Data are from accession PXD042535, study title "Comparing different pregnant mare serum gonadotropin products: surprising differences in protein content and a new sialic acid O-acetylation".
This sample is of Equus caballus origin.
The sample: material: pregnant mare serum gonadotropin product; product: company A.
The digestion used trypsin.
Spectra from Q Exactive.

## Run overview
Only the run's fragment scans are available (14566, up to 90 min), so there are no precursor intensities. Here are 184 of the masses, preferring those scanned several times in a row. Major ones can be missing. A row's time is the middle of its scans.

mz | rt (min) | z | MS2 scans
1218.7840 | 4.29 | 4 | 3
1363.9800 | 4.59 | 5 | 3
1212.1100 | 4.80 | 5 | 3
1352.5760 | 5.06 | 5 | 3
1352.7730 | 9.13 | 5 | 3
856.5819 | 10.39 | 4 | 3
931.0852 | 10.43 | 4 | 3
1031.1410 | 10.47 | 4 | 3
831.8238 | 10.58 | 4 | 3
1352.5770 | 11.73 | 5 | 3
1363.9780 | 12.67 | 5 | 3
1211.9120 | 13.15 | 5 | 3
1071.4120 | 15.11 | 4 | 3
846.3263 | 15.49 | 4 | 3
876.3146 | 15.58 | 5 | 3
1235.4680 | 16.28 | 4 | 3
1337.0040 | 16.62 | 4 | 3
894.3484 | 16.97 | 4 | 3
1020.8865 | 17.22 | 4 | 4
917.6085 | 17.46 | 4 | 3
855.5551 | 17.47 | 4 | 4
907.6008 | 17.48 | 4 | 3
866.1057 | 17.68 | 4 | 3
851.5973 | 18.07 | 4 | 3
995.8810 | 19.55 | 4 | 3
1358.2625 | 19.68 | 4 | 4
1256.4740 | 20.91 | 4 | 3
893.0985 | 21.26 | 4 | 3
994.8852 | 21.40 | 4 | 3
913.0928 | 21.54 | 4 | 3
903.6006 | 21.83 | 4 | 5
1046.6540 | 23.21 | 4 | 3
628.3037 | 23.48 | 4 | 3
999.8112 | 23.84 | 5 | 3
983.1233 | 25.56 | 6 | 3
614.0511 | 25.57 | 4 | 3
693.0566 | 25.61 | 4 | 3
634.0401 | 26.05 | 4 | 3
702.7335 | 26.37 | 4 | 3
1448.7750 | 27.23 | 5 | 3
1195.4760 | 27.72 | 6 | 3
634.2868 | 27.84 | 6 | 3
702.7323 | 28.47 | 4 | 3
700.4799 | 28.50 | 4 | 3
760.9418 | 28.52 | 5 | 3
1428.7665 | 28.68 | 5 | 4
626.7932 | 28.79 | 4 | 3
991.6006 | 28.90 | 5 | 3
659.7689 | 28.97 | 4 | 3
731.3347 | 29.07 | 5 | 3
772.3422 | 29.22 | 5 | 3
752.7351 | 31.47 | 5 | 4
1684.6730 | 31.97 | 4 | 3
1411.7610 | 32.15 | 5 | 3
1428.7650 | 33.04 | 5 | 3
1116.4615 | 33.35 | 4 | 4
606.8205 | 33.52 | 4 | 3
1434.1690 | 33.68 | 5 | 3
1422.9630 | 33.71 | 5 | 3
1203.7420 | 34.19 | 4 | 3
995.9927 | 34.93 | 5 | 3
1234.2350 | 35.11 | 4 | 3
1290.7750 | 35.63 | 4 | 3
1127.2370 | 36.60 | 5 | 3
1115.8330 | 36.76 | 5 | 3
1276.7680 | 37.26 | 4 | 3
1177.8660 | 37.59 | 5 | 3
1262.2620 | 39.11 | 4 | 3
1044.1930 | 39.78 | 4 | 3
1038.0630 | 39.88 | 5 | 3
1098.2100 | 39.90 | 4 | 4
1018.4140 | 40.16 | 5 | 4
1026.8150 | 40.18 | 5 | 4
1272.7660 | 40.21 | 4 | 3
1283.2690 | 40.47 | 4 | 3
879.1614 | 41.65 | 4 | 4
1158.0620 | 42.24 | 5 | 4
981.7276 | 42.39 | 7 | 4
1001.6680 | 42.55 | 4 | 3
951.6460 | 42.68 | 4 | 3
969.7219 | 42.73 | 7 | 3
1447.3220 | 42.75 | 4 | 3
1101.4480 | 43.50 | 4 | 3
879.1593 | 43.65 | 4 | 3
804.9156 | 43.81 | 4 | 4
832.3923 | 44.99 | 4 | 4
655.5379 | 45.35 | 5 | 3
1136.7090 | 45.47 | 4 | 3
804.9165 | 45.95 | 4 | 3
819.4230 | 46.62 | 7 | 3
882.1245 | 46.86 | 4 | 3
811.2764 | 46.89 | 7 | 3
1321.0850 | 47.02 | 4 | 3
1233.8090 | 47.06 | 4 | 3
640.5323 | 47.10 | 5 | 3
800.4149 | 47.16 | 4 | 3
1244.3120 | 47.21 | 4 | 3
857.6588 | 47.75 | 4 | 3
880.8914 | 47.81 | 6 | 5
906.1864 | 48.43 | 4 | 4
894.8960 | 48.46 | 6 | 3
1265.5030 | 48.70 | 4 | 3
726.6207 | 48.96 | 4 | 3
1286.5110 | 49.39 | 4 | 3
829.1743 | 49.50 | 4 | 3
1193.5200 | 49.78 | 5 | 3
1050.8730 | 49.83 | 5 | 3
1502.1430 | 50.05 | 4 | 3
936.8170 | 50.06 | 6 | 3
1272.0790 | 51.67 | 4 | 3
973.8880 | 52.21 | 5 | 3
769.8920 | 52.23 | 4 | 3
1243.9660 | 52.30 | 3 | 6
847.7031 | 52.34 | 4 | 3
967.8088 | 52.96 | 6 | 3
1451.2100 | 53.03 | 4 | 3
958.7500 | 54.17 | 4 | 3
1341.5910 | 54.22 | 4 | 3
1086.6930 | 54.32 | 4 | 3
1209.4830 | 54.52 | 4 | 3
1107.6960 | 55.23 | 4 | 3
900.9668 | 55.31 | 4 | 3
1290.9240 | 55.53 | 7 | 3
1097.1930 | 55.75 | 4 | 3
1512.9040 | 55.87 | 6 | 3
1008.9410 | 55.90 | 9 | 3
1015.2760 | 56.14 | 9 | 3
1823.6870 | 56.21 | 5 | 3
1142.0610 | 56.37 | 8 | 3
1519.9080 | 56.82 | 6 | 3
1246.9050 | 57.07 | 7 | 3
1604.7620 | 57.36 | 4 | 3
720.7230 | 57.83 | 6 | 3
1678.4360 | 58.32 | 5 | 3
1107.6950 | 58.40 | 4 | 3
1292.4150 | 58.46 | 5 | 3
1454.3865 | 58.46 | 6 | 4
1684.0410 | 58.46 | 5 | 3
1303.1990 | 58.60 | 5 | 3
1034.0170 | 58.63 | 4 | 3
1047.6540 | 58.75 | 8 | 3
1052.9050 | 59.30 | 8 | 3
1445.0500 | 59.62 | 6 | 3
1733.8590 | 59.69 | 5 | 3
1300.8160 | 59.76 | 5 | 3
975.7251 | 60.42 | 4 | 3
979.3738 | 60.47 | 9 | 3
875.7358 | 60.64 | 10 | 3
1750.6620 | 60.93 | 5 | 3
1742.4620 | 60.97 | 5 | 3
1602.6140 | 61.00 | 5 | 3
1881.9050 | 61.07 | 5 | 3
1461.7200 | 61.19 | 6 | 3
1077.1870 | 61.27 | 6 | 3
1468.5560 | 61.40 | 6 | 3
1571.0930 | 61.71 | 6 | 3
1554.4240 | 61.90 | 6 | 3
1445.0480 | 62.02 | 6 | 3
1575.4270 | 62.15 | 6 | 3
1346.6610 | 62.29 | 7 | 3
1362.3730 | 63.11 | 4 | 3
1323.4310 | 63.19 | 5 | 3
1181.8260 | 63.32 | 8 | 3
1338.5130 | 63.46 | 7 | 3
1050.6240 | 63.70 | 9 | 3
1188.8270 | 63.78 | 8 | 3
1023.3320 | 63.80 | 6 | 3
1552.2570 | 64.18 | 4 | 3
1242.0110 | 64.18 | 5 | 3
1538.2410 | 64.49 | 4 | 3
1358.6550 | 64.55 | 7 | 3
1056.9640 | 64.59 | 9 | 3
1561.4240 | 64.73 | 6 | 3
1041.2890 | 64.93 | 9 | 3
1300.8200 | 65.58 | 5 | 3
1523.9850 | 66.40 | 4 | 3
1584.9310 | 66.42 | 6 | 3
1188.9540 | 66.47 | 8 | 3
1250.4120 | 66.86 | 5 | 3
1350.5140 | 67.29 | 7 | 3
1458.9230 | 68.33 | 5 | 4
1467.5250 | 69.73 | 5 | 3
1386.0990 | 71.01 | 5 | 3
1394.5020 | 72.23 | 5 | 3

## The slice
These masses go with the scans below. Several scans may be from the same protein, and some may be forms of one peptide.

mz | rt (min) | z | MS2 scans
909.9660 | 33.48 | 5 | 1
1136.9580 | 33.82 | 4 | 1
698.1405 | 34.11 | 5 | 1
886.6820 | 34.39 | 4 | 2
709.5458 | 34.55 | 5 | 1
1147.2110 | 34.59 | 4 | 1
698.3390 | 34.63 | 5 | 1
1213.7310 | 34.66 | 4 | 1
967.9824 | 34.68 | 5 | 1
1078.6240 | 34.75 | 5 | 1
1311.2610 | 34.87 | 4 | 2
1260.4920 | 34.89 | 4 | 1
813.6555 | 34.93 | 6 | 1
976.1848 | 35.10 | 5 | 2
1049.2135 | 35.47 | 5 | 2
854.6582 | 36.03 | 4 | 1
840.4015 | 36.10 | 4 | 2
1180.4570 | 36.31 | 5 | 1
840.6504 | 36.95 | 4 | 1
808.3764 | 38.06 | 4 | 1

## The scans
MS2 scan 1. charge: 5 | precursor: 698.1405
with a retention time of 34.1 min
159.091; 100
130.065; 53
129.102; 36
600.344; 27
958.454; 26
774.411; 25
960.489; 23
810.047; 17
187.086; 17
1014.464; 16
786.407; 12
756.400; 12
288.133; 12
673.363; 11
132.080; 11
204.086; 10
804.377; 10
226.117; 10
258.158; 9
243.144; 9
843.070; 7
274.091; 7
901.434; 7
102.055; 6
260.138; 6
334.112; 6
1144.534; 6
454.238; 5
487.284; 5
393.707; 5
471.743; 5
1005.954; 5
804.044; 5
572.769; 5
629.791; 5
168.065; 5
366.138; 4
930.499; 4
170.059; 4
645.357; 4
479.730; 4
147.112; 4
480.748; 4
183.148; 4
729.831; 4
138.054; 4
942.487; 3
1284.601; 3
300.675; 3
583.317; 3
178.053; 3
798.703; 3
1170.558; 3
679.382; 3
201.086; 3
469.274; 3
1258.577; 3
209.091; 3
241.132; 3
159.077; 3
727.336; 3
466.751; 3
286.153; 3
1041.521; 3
Peptide candidates:
- KVGTTWTWVGTNKPLTEEAENWGDGEPNNKK | highly likely
Fragment annotation:
* 147.112 = y1
* 600.344 = y5
* 300.675 = y5 2+
* 786.407 = y7
* 393.707 = y7 2+
* 901.434 = y8
* 958.454 = y9
* 479.730 = y9 2+
* 1144.534 = y10
* 572.769 = y10 2+
* 1258.577 = y11
* 629.791 = y11 2+
* 729.831 = y13 2+
* 1014.464 = y18 2+
* 810.047 = y22 3+
* 843.070 = y23 3+
* 487.284 = b5
* 673.363 = b6
* 774.411 = b7
* 960.489 = b8
* 480.748 = b8 2+
* 129.102 = y1-H2O
* 583.317 = y5-NH3
* 1005.954 = y18-NH3 2+
* 469.274 = b5-H2O
* 756.400 = b7-H2O
* 942.487 = b8-H2O
* 471.743 = b8-H2O 2+
* 159.077 = internal-GT
* 201.086 = internal-EA
* 243.144 = internal-NK
* 258.158 = internal-WV-CO
* 260.138 = internal-TW-CO
* 286.153 = internal-WV
* 288.133 = internal-TW
* 454.238 = internal-PNNK
* 102.055 = imm. E
* 159.091 = imm. W

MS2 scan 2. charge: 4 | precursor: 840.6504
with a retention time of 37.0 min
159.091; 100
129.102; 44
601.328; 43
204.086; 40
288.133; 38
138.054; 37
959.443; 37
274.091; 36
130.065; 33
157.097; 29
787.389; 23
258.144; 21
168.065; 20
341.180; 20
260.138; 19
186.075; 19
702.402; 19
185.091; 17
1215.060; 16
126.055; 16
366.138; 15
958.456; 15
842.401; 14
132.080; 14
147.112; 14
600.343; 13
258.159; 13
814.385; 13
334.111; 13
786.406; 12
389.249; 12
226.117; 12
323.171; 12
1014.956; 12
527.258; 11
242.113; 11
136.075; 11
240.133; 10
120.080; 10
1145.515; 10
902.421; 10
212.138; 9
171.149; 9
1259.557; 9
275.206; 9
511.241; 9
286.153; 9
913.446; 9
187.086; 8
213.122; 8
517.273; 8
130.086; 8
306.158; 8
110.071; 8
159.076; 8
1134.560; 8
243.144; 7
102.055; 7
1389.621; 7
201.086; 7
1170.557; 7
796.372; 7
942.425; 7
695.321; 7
Peptide candidates:
- VGTTWTWVGTNKPLTEEAENWGDGEPN[+0.9840]NKK | more likely than not
- VGTTWTWVGTNKPLTEEAENWGDGEPNN[+0.9840]KK | less likely
Positional isomers that this scan does not fully resolve.
Fragment annotation, assuming the first:
* 147.112 = y1
* 275.206 = y2
* 389.249 = y3
* 601.328 = y5
* 787.389 = y7
* 902.421 = y8
* 959.443 = y9
* 1145.515 = y10
* 1259.557 = y11
* 1014.956 = y18 2+
* 1215.060 = y22 2+
* 157.097 = b2
* 258.144 = b3
* 130.086 = y1-NH3
* 240.133 = b3-H2O
* 341.180 = b4-H2O
* 527.258 = b5-H2O
* 814.385 = b7-H2O
* 913.446 = b8-H2O
* 129.102 = a2
* 159.076 = internal-GT
* 201.086 = internal-EA
* 243.144 = internal-NK
* 258.159 = internal-WV-CO
* 260.138 = internal-TW-CO
* 286.153 = internal-WV
* 288.133 = internal-TW
* 102.055 = imm. E
* 159.091 = imm. W

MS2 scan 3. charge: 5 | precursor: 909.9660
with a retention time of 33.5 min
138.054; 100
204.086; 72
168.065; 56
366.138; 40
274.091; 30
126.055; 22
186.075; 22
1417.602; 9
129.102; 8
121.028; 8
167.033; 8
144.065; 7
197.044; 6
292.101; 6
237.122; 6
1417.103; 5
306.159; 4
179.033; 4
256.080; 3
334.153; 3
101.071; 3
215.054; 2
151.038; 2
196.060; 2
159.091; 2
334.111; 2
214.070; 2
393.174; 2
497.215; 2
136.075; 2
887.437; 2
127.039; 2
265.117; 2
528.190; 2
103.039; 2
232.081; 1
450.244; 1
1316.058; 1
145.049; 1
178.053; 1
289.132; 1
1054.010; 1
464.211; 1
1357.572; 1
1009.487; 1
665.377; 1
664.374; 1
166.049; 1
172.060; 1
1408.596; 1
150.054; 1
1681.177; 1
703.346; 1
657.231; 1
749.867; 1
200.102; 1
Peptide candidates: none found

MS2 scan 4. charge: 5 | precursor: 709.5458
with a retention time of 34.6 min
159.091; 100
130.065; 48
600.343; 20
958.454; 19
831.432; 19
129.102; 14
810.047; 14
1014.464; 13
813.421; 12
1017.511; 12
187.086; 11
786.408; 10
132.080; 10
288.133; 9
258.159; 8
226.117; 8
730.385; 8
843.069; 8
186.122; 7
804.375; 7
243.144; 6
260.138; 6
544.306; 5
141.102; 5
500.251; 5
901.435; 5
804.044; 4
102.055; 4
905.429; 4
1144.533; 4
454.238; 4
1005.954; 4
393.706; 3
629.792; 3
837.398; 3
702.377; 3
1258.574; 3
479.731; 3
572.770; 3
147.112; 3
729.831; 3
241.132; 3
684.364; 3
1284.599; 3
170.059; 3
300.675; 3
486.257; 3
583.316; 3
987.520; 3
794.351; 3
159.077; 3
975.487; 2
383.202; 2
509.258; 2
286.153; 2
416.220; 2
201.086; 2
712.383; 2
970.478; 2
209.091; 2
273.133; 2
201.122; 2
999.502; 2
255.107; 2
Against scan 1, the neutral mass is about 57.03 Da heavier. The peaks in common include that scan's y10, y10 2+, y11, y11 2+, y13 2+, y18 2+, y22 3+ and y23 3+. Moved by the same mass, divided by the ion's charge: scan 1's b5 to 544.306, b6 to 730.385, b7 to 831.432, b8 to 1017.511, b8 2+ to 509.258.
Peptide candidates:
- [+57.0215]-KVGTTWTWVGTNKPLTEEAENWGDGEPNNKK | more likely than not
- K[+57.0215]VGTTWTWVGTNKPLTEEAENWGDGEPNNKK | less likely
Positional isomers that this scan does not fully resolve.
Fragment annotation, assuming the first:
* 147.112 = y1
* 600.343 = y5
* 300.675 = y5 2+
* 786.408 = y7
* 393.706 = y7 2+
* 901.435 = y8
* 958.454 = y9
* 479.731 = y9 2+
* 1144.533 = y10
* 572.770 = y10 2+
* 1258.574 = y11
* 629.792 = y11 2+
* 729.831 = y13 2+
* 794.351 = y14 2+
* 1014.464 = y18 2+
* 810.047 = y22 3+
* 843.069 = y23 3+
* 186.122 = b1
* 544.306 = b5
* 730.385 = b6
* 831.432 = b7
* 416.220 = b7 2+
* 1017.511 = b8
* 509.258 = b8 2+
* 129.102 = y1-H2O
* 583.316 = y5-NH3
* 1005.954 = y18-NH3 2+
* 813.421 = b7-H2O
* 999.502 = b8-H2O
* 500.251 = b8-H2O 2+
* 159.077 = internal-GT
* 201.086 = internal-EA
* 243.144 = internal-NK
* 258.159 = internal-WV-CO
* 260.138 = internal-TW-CO
* 286.153 = internal-WV
* 288.133 = internal-TW
* 454.238 = internal-PNNK
* 102.055 = imm. E
* 159.091 = imm. W

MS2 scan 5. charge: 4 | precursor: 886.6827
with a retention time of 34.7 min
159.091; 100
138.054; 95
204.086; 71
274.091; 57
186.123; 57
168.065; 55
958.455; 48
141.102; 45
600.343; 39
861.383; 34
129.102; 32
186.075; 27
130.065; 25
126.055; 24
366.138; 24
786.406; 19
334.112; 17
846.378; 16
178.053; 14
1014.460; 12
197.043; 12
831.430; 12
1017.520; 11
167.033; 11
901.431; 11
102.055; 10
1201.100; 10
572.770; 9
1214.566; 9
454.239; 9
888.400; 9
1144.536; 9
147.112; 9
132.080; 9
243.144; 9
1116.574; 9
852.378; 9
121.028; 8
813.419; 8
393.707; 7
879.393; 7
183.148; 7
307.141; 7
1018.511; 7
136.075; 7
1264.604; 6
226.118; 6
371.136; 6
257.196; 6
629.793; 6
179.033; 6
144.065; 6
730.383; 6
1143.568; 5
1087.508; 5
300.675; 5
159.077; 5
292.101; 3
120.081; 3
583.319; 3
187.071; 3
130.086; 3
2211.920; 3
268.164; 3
Peptide candidates:
- K[+57.0215]VGTTWTWVGTNKPLTEEAENWGDGEPNNKK | less likely
- [+57.0215]-KVGTTWTWVGTNKPLTEEAENWGDGEPNNKK | less likely
Positional isomers that this scan does not fully resolve.
Fragment annotation, assuming the first:
* 147.112 = y1
* 600.343 = y5
* 300.675 = y5 2+
* 786.406 = y7
* 393.707 = y7 2+
* 901.431 = y8
* 958.455 = y9
* 1144.536 = y10
* 572.770 = y10 2+
* 629.793 = y11 2+
* 1014.460 = y18 2+
* 1214.566 = y22 2+
* 730.383 = b6
* 831.430 = b7
* 1116.574 = b9
* 1143.568 = b20 2+
* 129.102 = y1-H2O
* 130.086 = y1-NH3
* 583.319 = y5-NH3
* 268.164 = b2-NH3
* 813.419 = b7-H2O
* 257.196 = a2
* 454.239 = internal-PNNK
* 102.055 = imm. E
* 159.091 = imm. W

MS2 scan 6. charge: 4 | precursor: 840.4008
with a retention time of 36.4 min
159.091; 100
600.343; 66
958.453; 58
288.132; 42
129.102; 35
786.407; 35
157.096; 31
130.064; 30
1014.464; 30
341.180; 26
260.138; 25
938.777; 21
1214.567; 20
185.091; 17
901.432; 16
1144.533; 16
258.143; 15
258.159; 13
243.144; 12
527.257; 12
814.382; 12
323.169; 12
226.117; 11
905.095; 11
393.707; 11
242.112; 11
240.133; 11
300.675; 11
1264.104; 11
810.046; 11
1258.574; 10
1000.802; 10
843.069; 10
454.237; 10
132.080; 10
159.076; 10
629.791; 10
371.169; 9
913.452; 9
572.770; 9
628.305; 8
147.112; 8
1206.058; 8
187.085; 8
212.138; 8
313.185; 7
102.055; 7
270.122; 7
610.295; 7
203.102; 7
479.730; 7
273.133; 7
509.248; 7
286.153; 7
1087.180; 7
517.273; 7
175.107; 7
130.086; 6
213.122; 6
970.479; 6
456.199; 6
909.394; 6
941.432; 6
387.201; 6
Against scan 1, this peptide measures about 128.09 Da lighter. Shared peaks include scan 1's y9 2+, y10, y10 2+, y11, y11 2+, y18 2+, y22 3+ and y23 3+.
Peptide candidates:
- VGTTWTWVGTNKPLTEEAENWGDGEPNNKK | almost certain
Fragment annotation:
* 147.112 = y1
* 600.343 = y5
* 300.675 = y5 2+
* 786.407 = y7
* 393.707 = y7 2+
* 901.432 = y8
* 958.453 = y9
* 479.730 = y9 2+
* 1144.533 = y10
* 572.770 = y10 2+
* 1258.574 = y11
* 629.791 = y11 2+
* 909.394 = y16 2+
* 1014.464 = y18 2+
* 1214.567 = y22 2+
* 810.046 = y22 3+
* 1264.104 = y23 2+
* 843.069 = y23 3+
* 905.095 = y24 3+
* 938.777 = y25 3+
* 1000.802 = y26 3+
* 1087.180 = y29 3+
* 157.096 = b2
* 258.143 = b3
* 130.086 = y1-NH3
* 941.432 = y9-NH3
* 1206.058 = y22-NH3 2+
* 240.133 = b3-H2O
* 341.180 = b4-H2O
* 527.257 = b5-H2O
* 628.305 = b6-H2O
* 814.382 = b7-H2O
* 913.452 = b8-H2O
* 970.479 = b9-H2O
* 129.102 = a2
* 159.076 = internal-GT
* 175.107 = internal-TT-CO
* 185.091 = internal-TT-H2O
* 203.102 = internal-TT
* 243.144 = internal-NK
* 258.159 = internal-WV-CO
* 260.138 = internal-TW-CO
* 270.122 = internal-TW-H2O
* 286.153 = internal-WV
* 288.132 = internal-TW
* 387.201 = internal-TWV
* 454.237 = internal-PNNK
* 102.055 = imm. E
* 159.091 = imm. W

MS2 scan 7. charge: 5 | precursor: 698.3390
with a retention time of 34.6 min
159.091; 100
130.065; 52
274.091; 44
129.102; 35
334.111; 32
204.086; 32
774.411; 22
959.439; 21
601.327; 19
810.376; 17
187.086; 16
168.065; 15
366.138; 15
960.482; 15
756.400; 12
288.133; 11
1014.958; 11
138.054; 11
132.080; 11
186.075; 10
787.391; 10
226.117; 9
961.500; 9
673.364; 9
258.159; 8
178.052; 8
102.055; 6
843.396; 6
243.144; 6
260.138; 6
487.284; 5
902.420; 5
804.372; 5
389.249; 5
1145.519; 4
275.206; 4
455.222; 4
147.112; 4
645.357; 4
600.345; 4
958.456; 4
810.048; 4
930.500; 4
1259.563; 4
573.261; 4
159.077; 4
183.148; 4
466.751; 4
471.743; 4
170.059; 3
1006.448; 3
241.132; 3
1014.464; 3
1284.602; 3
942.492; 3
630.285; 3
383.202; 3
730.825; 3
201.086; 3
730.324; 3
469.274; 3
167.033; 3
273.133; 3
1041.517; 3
Compared with scan 1, this peptide measures about 0.99 Da heavier. The peaks in common include scan 1's b5, b6, b7, b8 and y1. Shifted by that mass: that scan's y5 to 601.327, y7 to 787.391, y8 to 902.420, y9 to 959.439, y10 to 1145.519.
Peptide candidates:
- KVGTTWTWVGTNKPLTEEAENWGDGEPN[+0.9840]NKK | highly likely
- KVGTTWTWVGTNKPLTEEAENWGDGEPNN[+0.9840]KK | less likely
Positional isomers that this scan does not fully resolve.
Fragment annotation, assuming the first:
* 147.112 = y1
* 275.206 = y2
* 389.249 = y3
* 601.327 = y5
* 787.391 = y7
* 902.420 = y8
* 959.439 = y9
* 1145.519 = y10
* 573.261 = y10 2+
* 1259.563 = y11
* 630.285 = y11 2+
* 730.324 = y13 2+
* 1014.958 = y18 2+
* 810.376 = y22 3+
* 843.396 = y23 3+
* 487.284 = b5
* 673.364 = b6
* 774.411 = b7
* 960.482 = b8
* 129.102 = y1-H2O
* 1006.448 = y18-NH3 2+
* 469.274 = b5-H2O
* 756.400 = b7-H2O
* 471.743 = b8-H2O 2+
* 159.077 = internal-GT
* 201.086 = internal-EA
* 243.144 = internal-NK
* 260.138 = internal-TW-CO
* 288.133 = internal-TW
* 455.222 = internal-PN[+0.9840]NK
* 102.055 = imm. E
* 159.091 = imm. W
* 730.825 = y13 2+ 13C

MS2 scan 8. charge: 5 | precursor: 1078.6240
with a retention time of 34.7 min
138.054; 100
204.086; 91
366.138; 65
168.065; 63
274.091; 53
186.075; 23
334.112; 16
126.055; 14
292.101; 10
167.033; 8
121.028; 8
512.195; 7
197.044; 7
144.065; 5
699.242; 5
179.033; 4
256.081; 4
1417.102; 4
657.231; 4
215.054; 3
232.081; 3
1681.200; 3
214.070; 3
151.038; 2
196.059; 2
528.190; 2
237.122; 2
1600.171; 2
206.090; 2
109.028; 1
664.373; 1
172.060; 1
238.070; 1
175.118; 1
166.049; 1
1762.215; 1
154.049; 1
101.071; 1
Peptide candidates: no peptide assigned

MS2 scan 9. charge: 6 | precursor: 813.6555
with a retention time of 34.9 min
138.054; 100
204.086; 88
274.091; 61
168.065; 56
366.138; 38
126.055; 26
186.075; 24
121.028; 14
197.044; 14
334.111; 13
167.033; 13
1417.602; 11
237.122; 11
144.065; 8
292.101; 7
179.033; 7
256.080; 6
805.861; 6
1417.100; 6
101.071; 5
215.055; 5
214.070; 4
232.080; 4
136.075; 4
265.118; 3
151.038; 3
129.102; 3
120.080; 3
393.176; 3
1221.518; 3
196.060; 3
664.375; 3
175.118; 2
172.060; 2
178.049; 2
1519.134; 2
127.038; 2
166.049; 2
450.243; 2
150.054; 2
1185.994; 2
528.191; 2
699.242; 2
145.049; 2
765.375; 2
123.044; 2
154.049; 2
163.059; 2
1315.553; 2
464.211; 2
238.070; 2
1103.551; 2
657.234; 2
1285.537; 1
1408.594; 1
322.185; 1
Peptide candidates:
- TYQASYFYC[+57.0215]DAN[+2245.7990]HTEDTIQFR picked at isotope +1 | highly likely
Fragment annotation:
* 175.118 = y1
* 322.185 = y2
* 450.243 = y3
* 664.375 = y5
* 265.118 = b2
* 393.176 = b3
* 464.211 = b4
* 237.122 = a2
* 138.054 = oxonium HexNAc fragment
* 144.065 = oxonium HexNAc fragment
* 168.065 = oxonium HexNAc-2H2O
* 186.075 = oxonium HexNAc-H2O
* 204.086 = oxonium HexNAc
* 274.091 = oxonium NeuAc-H2O
* 292.101 = oxonium NeuAc
* 366.138 = oxonium HexHexNAc
* 528.191 = oxonium Hex2HexNAc
* 657.234 = oxonium HexHexNAcNeuAc
* 1315.553 = Y0 2+
* 1417.100 = Y1 2+
* 101.071 = imm. Q
* 120.080 = imm. F
* 136.075 = imm. Y
* 1417.602 = Y1 2+ 13C

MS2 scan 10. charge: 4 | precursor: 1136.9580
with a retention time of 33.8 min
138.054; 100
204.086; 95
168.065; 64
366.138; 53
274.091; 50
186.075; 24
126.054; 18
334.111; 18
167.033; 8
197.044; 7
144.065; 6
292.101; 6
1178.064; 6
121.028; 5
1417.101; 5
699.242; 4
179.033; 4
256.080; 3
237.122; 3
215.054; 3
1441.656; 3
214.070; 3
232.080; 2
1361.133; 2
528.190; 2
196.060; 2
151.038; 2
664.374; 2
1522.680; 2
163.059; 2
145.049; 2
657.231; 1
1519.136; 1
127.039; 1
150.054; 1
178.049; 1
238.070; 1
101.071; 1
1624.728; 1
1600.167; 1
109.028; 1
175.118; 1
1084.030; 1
Peptide candidates: no confident match

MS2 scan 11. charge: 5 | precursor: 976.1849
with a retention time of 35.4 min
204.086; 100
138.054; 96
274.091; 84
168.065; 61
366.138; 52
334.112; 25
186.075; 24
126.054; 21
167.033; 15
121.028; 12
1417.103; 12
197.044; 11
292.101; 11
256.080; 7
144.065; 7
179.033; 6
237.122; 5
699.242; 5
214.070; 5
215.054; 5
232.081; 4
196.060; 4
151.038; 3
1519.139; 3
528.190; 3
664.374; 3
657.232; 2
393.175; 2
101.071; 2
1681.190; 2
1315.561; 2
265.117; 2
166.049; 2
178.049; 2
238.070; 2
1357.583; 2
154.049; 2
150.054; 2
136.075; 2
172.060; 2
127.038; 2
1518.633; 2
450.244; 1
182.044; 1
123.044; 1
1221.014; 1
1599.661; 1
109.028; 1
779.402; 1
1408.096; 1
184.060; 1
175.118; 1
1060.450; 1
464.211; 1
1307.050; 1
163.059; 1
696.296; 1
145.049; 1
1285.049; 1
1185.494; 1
Peptide candidates:
- TYQASYFYC[+57.0215]DAN[+2245.7990]HTEDTIQFR picked at isotope +1 | highly likely
Fragment annotation:
* 175.118 = y1
* 450.244 = y3
* 664.374 = y5
* 779.402 = y6
* 265.117 = b2
* 393.175 = b3
* 464.211 = b4
* 696.296 = b6-H2O
* 237.122 = a2
* 138.054 = oxonium HexNAc fragment
* 144.065 = oxonium HexNAc fragment
* 168.065 = oxonium HexNAc-2H2O
* 186.075 = oxonium HexNAc-H2O
* 204.086 = oxonium HexNAc
* 274.091 = oxonium NeuAc-H2O
* 292.101 = oxonium NeuAc
* 366.138 = oxonium HexHexNAc
* 528.190 = oxonium Hex2HexNAc
* 657.232 = oxonium HexHexNAcNeuAc
* 1315.561 = Y0 2+
* 1417.103 = Y1 2+
* 1518.633 = Y2 2+
* 1599.661 = Y3 2+
* 101.071 = imm. Q
* 136.075 = imm. Y
* 1519.139 = Y2 2+ 13C

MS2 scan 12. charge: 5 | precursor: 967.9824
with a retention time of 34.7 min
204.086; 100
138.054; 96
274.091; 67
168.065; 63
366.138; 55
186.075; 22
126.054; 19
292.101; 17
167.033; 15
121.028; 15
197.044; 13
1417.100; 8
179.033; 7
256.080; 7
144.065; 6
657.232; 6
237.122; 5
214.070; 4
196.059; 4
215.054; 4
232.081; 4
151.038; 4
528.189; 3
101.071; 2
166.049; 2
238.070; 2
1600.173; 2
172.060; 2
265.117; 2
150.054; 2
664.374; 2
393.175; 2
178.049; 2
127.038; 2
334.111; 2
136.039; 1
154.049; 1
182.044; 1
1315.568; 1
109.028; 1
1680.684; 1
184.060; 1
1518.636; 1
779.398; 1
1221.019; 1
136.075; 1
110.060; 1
Peptide candidates:
- TYQASYFYC[+57.0215]DAN[+2204.7724]HTEDTIQFR picked at isotope +1 | highly likely
Fragment annotation:
* 664.374 = y5
* 779.398 = y6
* 265.117 = b2
* 393.175 = b3
* 237.122 = a2
* 138.054 = oxonium HexNAc fragment
* 144.065 = oxonium HexNAc fragment
* 168.065 = oxonium HexNAc-2H2O
* 186.075 = oxonium HexNAc-H2O
* 204.086 = oxonium HexNAc
* 274.091 = oxonium NeuAc-H2O
* 292.101 = oxonium NeuAc
* 366.138 = oxonium HexHexNAc
* 528.189 = oxonium Hex2HexNAc
* 657.232 = oxonium HexHexNAcNeuAc
* 1315.568 = Y0 2+
* 1417.100 = Y1 2+
* 1518.636 = Y2 2+
* 1680.684 = Y4 2+
* 101.071 = imm. Q
* 136.075 = imm. Y

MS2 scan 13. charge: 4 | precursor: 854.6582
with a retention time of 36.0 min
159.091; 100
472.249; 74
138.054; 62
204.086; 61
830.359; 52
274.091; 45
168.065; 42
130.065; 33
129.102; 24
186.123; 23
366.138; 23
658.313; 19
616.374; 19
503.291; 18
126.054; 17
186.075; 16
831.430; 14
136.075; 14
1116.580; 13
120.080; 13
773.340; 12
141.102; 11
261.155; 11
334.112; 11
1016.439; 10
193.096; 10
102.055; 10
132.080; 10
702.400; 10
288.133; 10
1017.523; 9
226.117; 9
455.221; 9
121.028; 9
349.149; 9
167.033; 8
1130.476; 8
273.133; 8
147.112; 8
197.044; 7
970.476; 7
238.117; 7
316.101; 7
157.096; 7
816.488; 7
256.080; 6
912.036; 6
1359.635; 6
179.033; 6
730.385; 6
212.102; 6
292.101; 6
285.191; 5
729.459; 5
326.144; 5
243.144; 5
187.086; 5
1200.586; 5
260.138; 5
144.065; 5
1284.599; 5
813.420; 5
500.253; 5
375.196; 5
Peptide candidates:
- [+57.0215]-KVGTTWTWVGTNKPLTEEAENWGDGEPNNK | about even
- K[+57.0215]VGTTWTWVGTNKPLTEEAENWGDGEPNNK | less likely
Positional isomers that this scan does not fully resolve.
Fragment annotation, assuming the first:
* 147.112 = y1
* 261.155 = y2
* 375.196 = y3
* 472.249 = y4
* 658.313 = y6
* 773.340 = y7
* 830.359 = y8
* 1016.439 = y9
* 1130.476 = y10
* 186.123 = b1
* 285.191 = b2
* 730.385 = b6
* 831.430 = b7
* 1116.580 = b9
* 1200.586 = b21 2+
* 129.102 = y1-H2O
* 243.144 = y2-H2O
* 455.221 = y4-NH3
* 813.420 = b7-H2O
* 500.253 = b8-H2O 2+
* 326.144 = internal-PNN
* 102.055 = imm. E
* 159.091 = imm. W

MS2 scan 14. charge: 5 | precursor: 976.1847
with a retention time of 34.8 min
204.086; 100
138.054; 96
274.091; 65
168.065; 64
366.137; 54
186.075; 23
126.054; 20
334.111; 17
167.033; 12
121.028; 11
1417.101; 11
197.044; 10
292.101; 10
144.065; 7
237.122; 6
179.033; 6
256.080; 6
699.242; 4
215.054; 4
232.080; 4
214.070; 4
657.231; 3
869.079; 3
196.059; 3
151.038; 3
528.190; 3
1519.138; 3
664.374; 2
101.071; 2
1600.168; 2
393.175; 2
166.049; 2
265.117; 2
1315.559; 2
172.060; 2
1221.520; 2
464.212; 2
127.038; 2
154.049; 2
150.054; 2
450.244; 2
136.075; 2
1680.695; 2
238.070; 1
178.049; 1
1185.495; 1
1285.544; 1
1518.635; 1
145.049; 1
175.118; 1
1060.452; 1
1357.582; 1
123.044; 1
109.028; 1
Peptide candidates:
- TYQASYFYC[+57.0215]DAN[+2245.7990]HTEDTIQFR picked at isotope +1 | highly likely
Fragment annotation:
* 175.118 = y1
* 450.244 = y3
* 664.374 = y5
* 265.117 = b2
* 393.175 = b3
* 464.212 = b4
* 237.122 = a2
* 138.054 = oxonium HexNAc fragment
* 144.065 = oxonium HexNAc fragment
* 168.065 = oxonium HexNAc-2H2O
* 186.075 = oxonium HexNAc-H2O
* 204.086 = oxonium HexNAc
* 274.091 = oxonium NeuAc-H2O
* 292.101 = oxonium NeuAc
* 366.137 = oxonium HexHexNAc
* 528.190 = oxonium Hex2HexNAc
* 657.231 = oxonium HexHexNAcNeuAc
* 1315.559 = Y0 2+
* 1417.101 = Y1 2+
* 1518.635 = Y2 2+
* 1680.695 = Y4 2+
* 101.071 = imm. Q
* 136.075 = imm. Y
* 1519.138 = Y2 2+ 13C

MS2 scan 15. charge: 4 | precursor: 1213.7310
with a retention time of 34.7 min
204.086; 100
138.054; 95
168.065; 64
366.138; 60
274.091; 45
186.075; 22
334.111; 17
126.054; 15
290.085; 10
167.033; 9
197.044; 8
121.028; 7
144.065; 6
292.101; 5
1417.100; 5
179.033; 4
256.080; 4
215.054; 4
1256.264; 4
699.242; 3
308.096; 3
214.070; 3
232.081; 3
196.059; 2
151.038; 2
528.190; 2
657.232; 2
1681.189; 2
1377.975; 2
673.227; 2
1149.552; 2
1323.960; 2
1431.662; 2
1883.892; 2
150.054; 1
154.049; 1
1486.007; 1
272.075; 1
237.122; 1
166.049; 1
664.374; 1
Peptide candidates: no peptide assigned

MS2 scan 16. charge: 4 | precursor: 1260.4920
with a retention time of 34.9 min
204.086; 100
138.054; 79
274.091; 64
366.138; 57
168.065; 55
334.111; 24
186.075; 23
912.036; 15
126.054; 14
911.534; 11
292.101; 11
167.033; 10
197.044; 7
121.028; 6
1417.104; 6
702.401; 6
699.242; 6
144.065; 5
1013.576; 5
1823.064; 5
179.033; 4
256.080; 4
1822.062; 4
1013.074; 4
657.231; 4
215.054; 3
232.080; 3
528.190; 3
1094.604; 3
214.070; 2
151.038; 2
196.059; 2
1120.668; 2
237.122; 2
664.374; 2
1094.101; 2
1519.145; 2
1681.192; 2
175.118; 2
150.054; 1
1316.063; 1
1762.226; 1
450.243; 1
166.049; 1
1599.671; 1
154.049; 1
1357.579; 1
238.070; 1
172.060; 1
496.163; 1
Peptide candidates: none found

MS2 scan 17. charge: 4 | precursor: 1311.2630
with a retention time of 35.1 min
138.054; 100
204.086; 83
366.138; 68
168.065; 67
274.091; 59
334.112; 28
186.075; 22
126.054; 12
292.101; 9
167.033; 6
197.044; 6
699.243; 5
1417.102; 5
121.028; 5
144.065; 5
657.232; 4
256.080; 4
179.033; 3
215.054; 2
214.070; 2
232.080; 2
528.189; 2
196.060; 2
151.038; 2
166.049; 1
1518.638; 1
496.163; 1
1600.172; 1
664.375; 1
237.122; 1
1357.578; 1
Peptide candidates: no reliable match

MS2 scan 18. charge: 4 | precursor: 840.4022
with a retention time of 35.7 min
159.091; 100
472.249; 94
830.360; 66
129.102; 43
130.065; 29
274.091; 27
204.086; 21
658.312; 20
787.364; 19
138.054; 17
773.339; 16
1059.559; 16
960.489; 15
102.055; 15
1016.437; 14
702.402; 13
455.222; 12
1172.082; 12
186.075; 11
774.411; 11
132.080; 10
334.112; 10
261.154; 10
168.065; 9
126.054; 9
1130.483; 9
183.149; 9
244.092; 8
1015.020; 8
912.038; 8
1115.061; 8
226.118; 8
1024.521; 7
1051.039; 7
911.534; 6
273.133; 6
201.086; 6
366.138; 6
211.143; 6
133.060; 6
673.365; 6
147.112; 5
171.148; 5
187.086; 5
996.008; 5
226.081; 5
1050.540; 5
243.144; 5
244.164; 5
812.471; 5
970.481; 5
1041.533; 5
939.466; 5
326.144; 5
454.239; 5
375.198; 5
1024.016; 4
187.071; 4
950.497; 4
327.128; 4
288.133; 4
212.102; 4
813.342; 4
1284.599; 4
Relative to scan 1, the neutral mass is about 128.09 Da lighter. The peaks in common include that scan's b6, b7, b8 and y1. Shifted by that mass: that scan's y5 to 472.249 (y4 here), y7 to 658.312 (y6 here), y8 to 773.339 (y7 here), y9 to 830.360 (y8 here), y10 to 1016.437 (y9 here).
Peptide candidates:
- KVGTTWTWVGTNKPLTEEAENWGDGEPNNK | almost certain
Fragment annotation:
* 147.112 = y1
* 261.154 = y2
* 375.198 = y3
* 472.249 = y4
* 658.312 = y6
* 773.339 = y7
* 830.360 = y8
* 1016.437 = y9
* 1130.483 = y10
* 673.365 = b6
* 774.411 = b7
* 960.489 = b8
* 1059.559 = b9
* 950.497 = b17 2+
* 1015.020 = b18 2+
* 1050.540 = b19 2+
* 1115.061 = b20 2+
* 1172.082 = b21 2+
* 129.102 = y1-H2O
* 243.144 = y2-H2O
* 454.239 = y4-H2O
* 455.222 = y4-NH3
* 813.342 = y8-NH3
* 211.143 = b2-NH3
* 187.071 = internal-GE
* 201.086 = internal-EA
* 212.102 = internal-PN
* 226.081 = internal-EN-H2O
* 244.092 = internal-EN
* 288.133 = internal-TW
* 326.144 = internal-PNN
* 102.055 = imm. E
* 159.091 = imm. W
* 1051.039 = b19 2+ 13C

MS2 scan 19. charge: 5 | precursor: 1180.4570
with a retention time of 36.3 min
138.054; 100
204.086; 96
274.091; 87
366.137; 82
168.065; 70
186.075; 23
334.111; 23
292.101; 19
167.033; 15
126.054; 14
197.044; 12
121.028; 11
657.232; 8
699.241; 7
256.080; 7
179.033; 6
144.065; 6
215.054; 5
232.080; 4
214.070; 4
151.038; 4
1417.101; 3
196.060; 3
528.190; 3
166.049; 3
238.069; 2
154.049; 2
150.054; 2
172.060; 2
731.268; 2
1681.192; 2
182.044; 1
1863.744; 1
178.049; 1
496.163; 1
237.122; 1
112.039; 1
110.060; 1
Peptide candidates: not identified

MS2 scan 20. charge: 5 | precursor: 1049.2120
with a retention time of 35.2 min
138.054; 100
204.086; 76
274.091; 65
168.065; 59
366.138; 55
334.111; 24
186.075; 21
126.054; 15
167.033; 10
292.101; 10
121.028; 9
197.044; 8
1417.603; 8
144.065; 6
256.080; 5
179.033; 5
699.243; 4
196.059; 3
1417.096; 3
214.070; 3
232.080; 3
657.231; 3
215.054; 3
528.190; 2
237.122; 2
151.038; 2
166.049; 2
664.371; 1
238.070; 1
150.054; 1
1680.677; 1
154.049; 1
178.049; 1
Peptide candidates: unknown

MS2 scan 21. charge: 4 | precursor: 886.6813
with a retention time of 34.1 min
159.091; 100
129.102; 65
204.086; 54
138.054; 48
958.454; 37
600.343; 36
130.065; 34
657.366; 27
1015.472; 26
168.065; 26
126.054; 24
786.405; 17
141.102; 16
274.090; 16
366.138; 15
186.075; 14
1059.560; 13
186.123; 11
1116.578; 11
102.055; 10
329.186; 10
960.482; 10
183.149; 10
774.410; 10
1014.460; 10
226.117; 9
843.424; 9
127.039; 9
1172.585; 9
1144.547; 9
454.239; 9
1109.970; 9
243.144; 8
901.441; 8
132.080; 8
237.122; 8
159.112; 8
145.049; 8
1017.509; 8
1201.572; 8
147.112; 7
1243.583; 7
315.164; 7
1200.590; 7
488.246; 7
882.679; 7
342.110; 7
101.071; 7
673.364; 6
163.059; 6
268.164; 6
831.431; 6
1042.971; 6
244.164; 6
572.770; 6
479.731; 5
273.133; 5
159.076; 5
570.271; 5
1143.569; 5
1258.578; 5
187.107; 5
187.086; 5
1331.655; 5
Peptide candidates: no confident match

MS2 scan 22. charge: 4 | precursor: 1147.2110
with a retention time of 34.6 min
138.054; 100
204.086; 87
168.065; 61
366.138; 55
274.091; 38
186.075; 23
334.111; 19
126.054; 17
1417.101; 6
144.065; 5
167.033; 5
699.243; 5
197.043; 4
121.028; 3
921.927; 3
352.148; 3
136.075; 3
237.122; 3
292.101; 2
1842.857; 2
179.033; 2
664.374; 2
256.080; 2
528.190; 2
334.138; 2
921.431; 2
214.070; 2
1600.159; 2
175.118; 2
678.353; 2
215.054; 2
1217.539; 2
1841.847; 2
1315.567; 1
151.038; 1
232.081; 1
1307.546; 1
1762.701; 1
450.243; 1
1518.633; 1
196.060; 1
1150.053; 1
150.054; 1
Peptide candidates: unknown

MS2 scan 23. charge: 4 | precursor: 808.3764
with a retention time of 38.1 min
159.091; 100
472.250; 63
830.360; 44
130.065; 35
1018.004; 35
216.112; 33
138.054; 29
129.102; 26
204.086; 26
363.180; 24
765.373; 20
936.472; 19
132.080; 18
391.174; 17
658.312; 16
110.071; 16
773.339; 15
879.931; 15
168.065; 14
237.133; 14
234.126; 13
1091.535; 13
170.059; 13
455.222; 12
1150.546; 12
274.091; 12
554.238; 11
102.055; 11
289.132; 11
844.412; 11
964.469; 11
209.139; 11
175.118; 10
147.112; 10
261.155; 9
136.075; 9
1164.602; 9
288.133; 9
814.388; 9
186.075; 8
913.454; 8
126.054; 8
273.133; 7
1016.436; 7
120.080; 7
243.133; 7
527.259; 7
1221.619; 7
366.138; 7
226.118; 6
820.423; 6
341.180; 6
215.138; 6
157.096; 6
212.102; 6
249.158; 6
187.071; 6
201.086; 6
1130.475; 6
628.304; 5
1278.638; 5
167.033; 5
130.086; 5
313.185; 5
Relative to scan 6, this peptide measures about 128.10 Da lighter. The peaks in common include that scan's b2 and y1. Shifted by that mass: that scan's y5 to 472.250 (y4 here), y7 to 658.312 (y6 here), y8 to 773.339 (y7 here), y9 to 830.360 (y8 here), y10 to 1016.436 (y9 here).
Peptide candidates:
- VGTTWTWVGTNKPLTEEAENWGDGEPNNK | highly likely
Fragment annotation:
* 147.112 = y1
* 261.155 = y2
* 472.250 = y4
* 658.312 = y6
* 773.339 = y7
* 830.360 = y8
* 1016.436 = y9
* 1130.475 = y10
* 157.096 = b2
* 130.086 = y1-NH3
* 455.222 = y4-NH3
* 341.180 = b4-H2O
* 527.259 = b5-H2O
* 628.304 = b6-H2O
* 814.388 = b7-H2O
* 913.454 = b8-H2O
* 129.102 = a2
* 102.055 = imm. E
* 159.091 = imm. W

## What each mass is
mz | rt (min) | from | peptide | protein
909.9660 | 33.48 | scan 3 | no label | -
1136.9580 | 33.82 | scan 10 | no label | -
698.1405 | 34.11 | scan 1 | KVGTTWTWVGTNKPLTEEAENWGDGEPNNKK | SELL
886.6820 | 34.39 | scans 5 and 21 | K[+57.0215]VGTTWTWVGTNKPLTEEAENWGDGEPNNKK (only a guess) | SELL, if the peptide is right
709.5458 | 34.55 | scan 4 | [+57.0215]-KVGTTWTWVGTNKPLTEEAENWGDGEPNNKK (site uncertain) | SELL
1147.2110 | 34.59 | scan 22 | no label | -
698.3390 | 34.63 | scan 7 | KVGTTWTWVGTNKPLTEEAENWGDGEPN[+0.9840]NKK (site uncertain) | SELL
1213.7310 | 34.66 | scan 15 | no label | -
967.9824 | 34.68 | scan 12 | TYQASYFYC[+57.0215]DAN[+2204.7724]HTEDTIQFR picked at isotope +1 | Lipocalin/cytosolic fatty-acid binding domain-containing protein (A0A9L0RPN5)
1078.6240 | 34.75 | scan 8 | no label | -
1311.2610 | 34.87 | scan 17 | no label | -
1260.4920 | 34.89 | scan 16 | no label | -
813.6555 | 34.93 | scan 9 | TYQASYFYC[+57.0215]DAN[+2245.7990]HTEDTIQFR picked at isotope +1 | Lipocalin/cytosolic fatty-acid binding domain-containing protein (A0A9L0RPN5)
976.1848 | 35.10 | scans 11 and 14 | TYQASYFYC[+57.0215]DAN[+2245.7990]HTEDTIQFR picked at isotope +1 | Lipocalin/cytosolic fatty-acid binding domain-containing protein (A0A9L0RPN5)
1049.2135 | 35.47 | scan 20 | no label | -
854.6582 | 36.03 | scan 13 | [+57.0215]-KVGTTWTWVGTNKPLTEEAENWGDGEPNNK (site uncertain) | SELL
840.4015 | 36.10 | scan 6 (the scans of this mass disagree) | VGTTWTWVGTNKPLTEEAENWGDGEPNNKK | SELL
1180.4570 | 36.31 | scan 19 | no label | -
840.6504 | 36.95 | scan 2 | VGTTWTWVGTNKPLTEEAENWGDGEPN[+0.9840]NKK (site uncertain) | SELL
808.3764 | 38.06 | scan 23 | VGTTWTWVGTNKPLTEEAENWGDGEPNNK | SELL

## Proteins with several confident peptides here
- Scans 1, 2, 4, 6, 7, 13, 18 and 23: 4 peptides of Selectin L (SELL, F7E0Z9). These scans cover residues 93-123 of its 532 residues. Scan 5 may belong here too.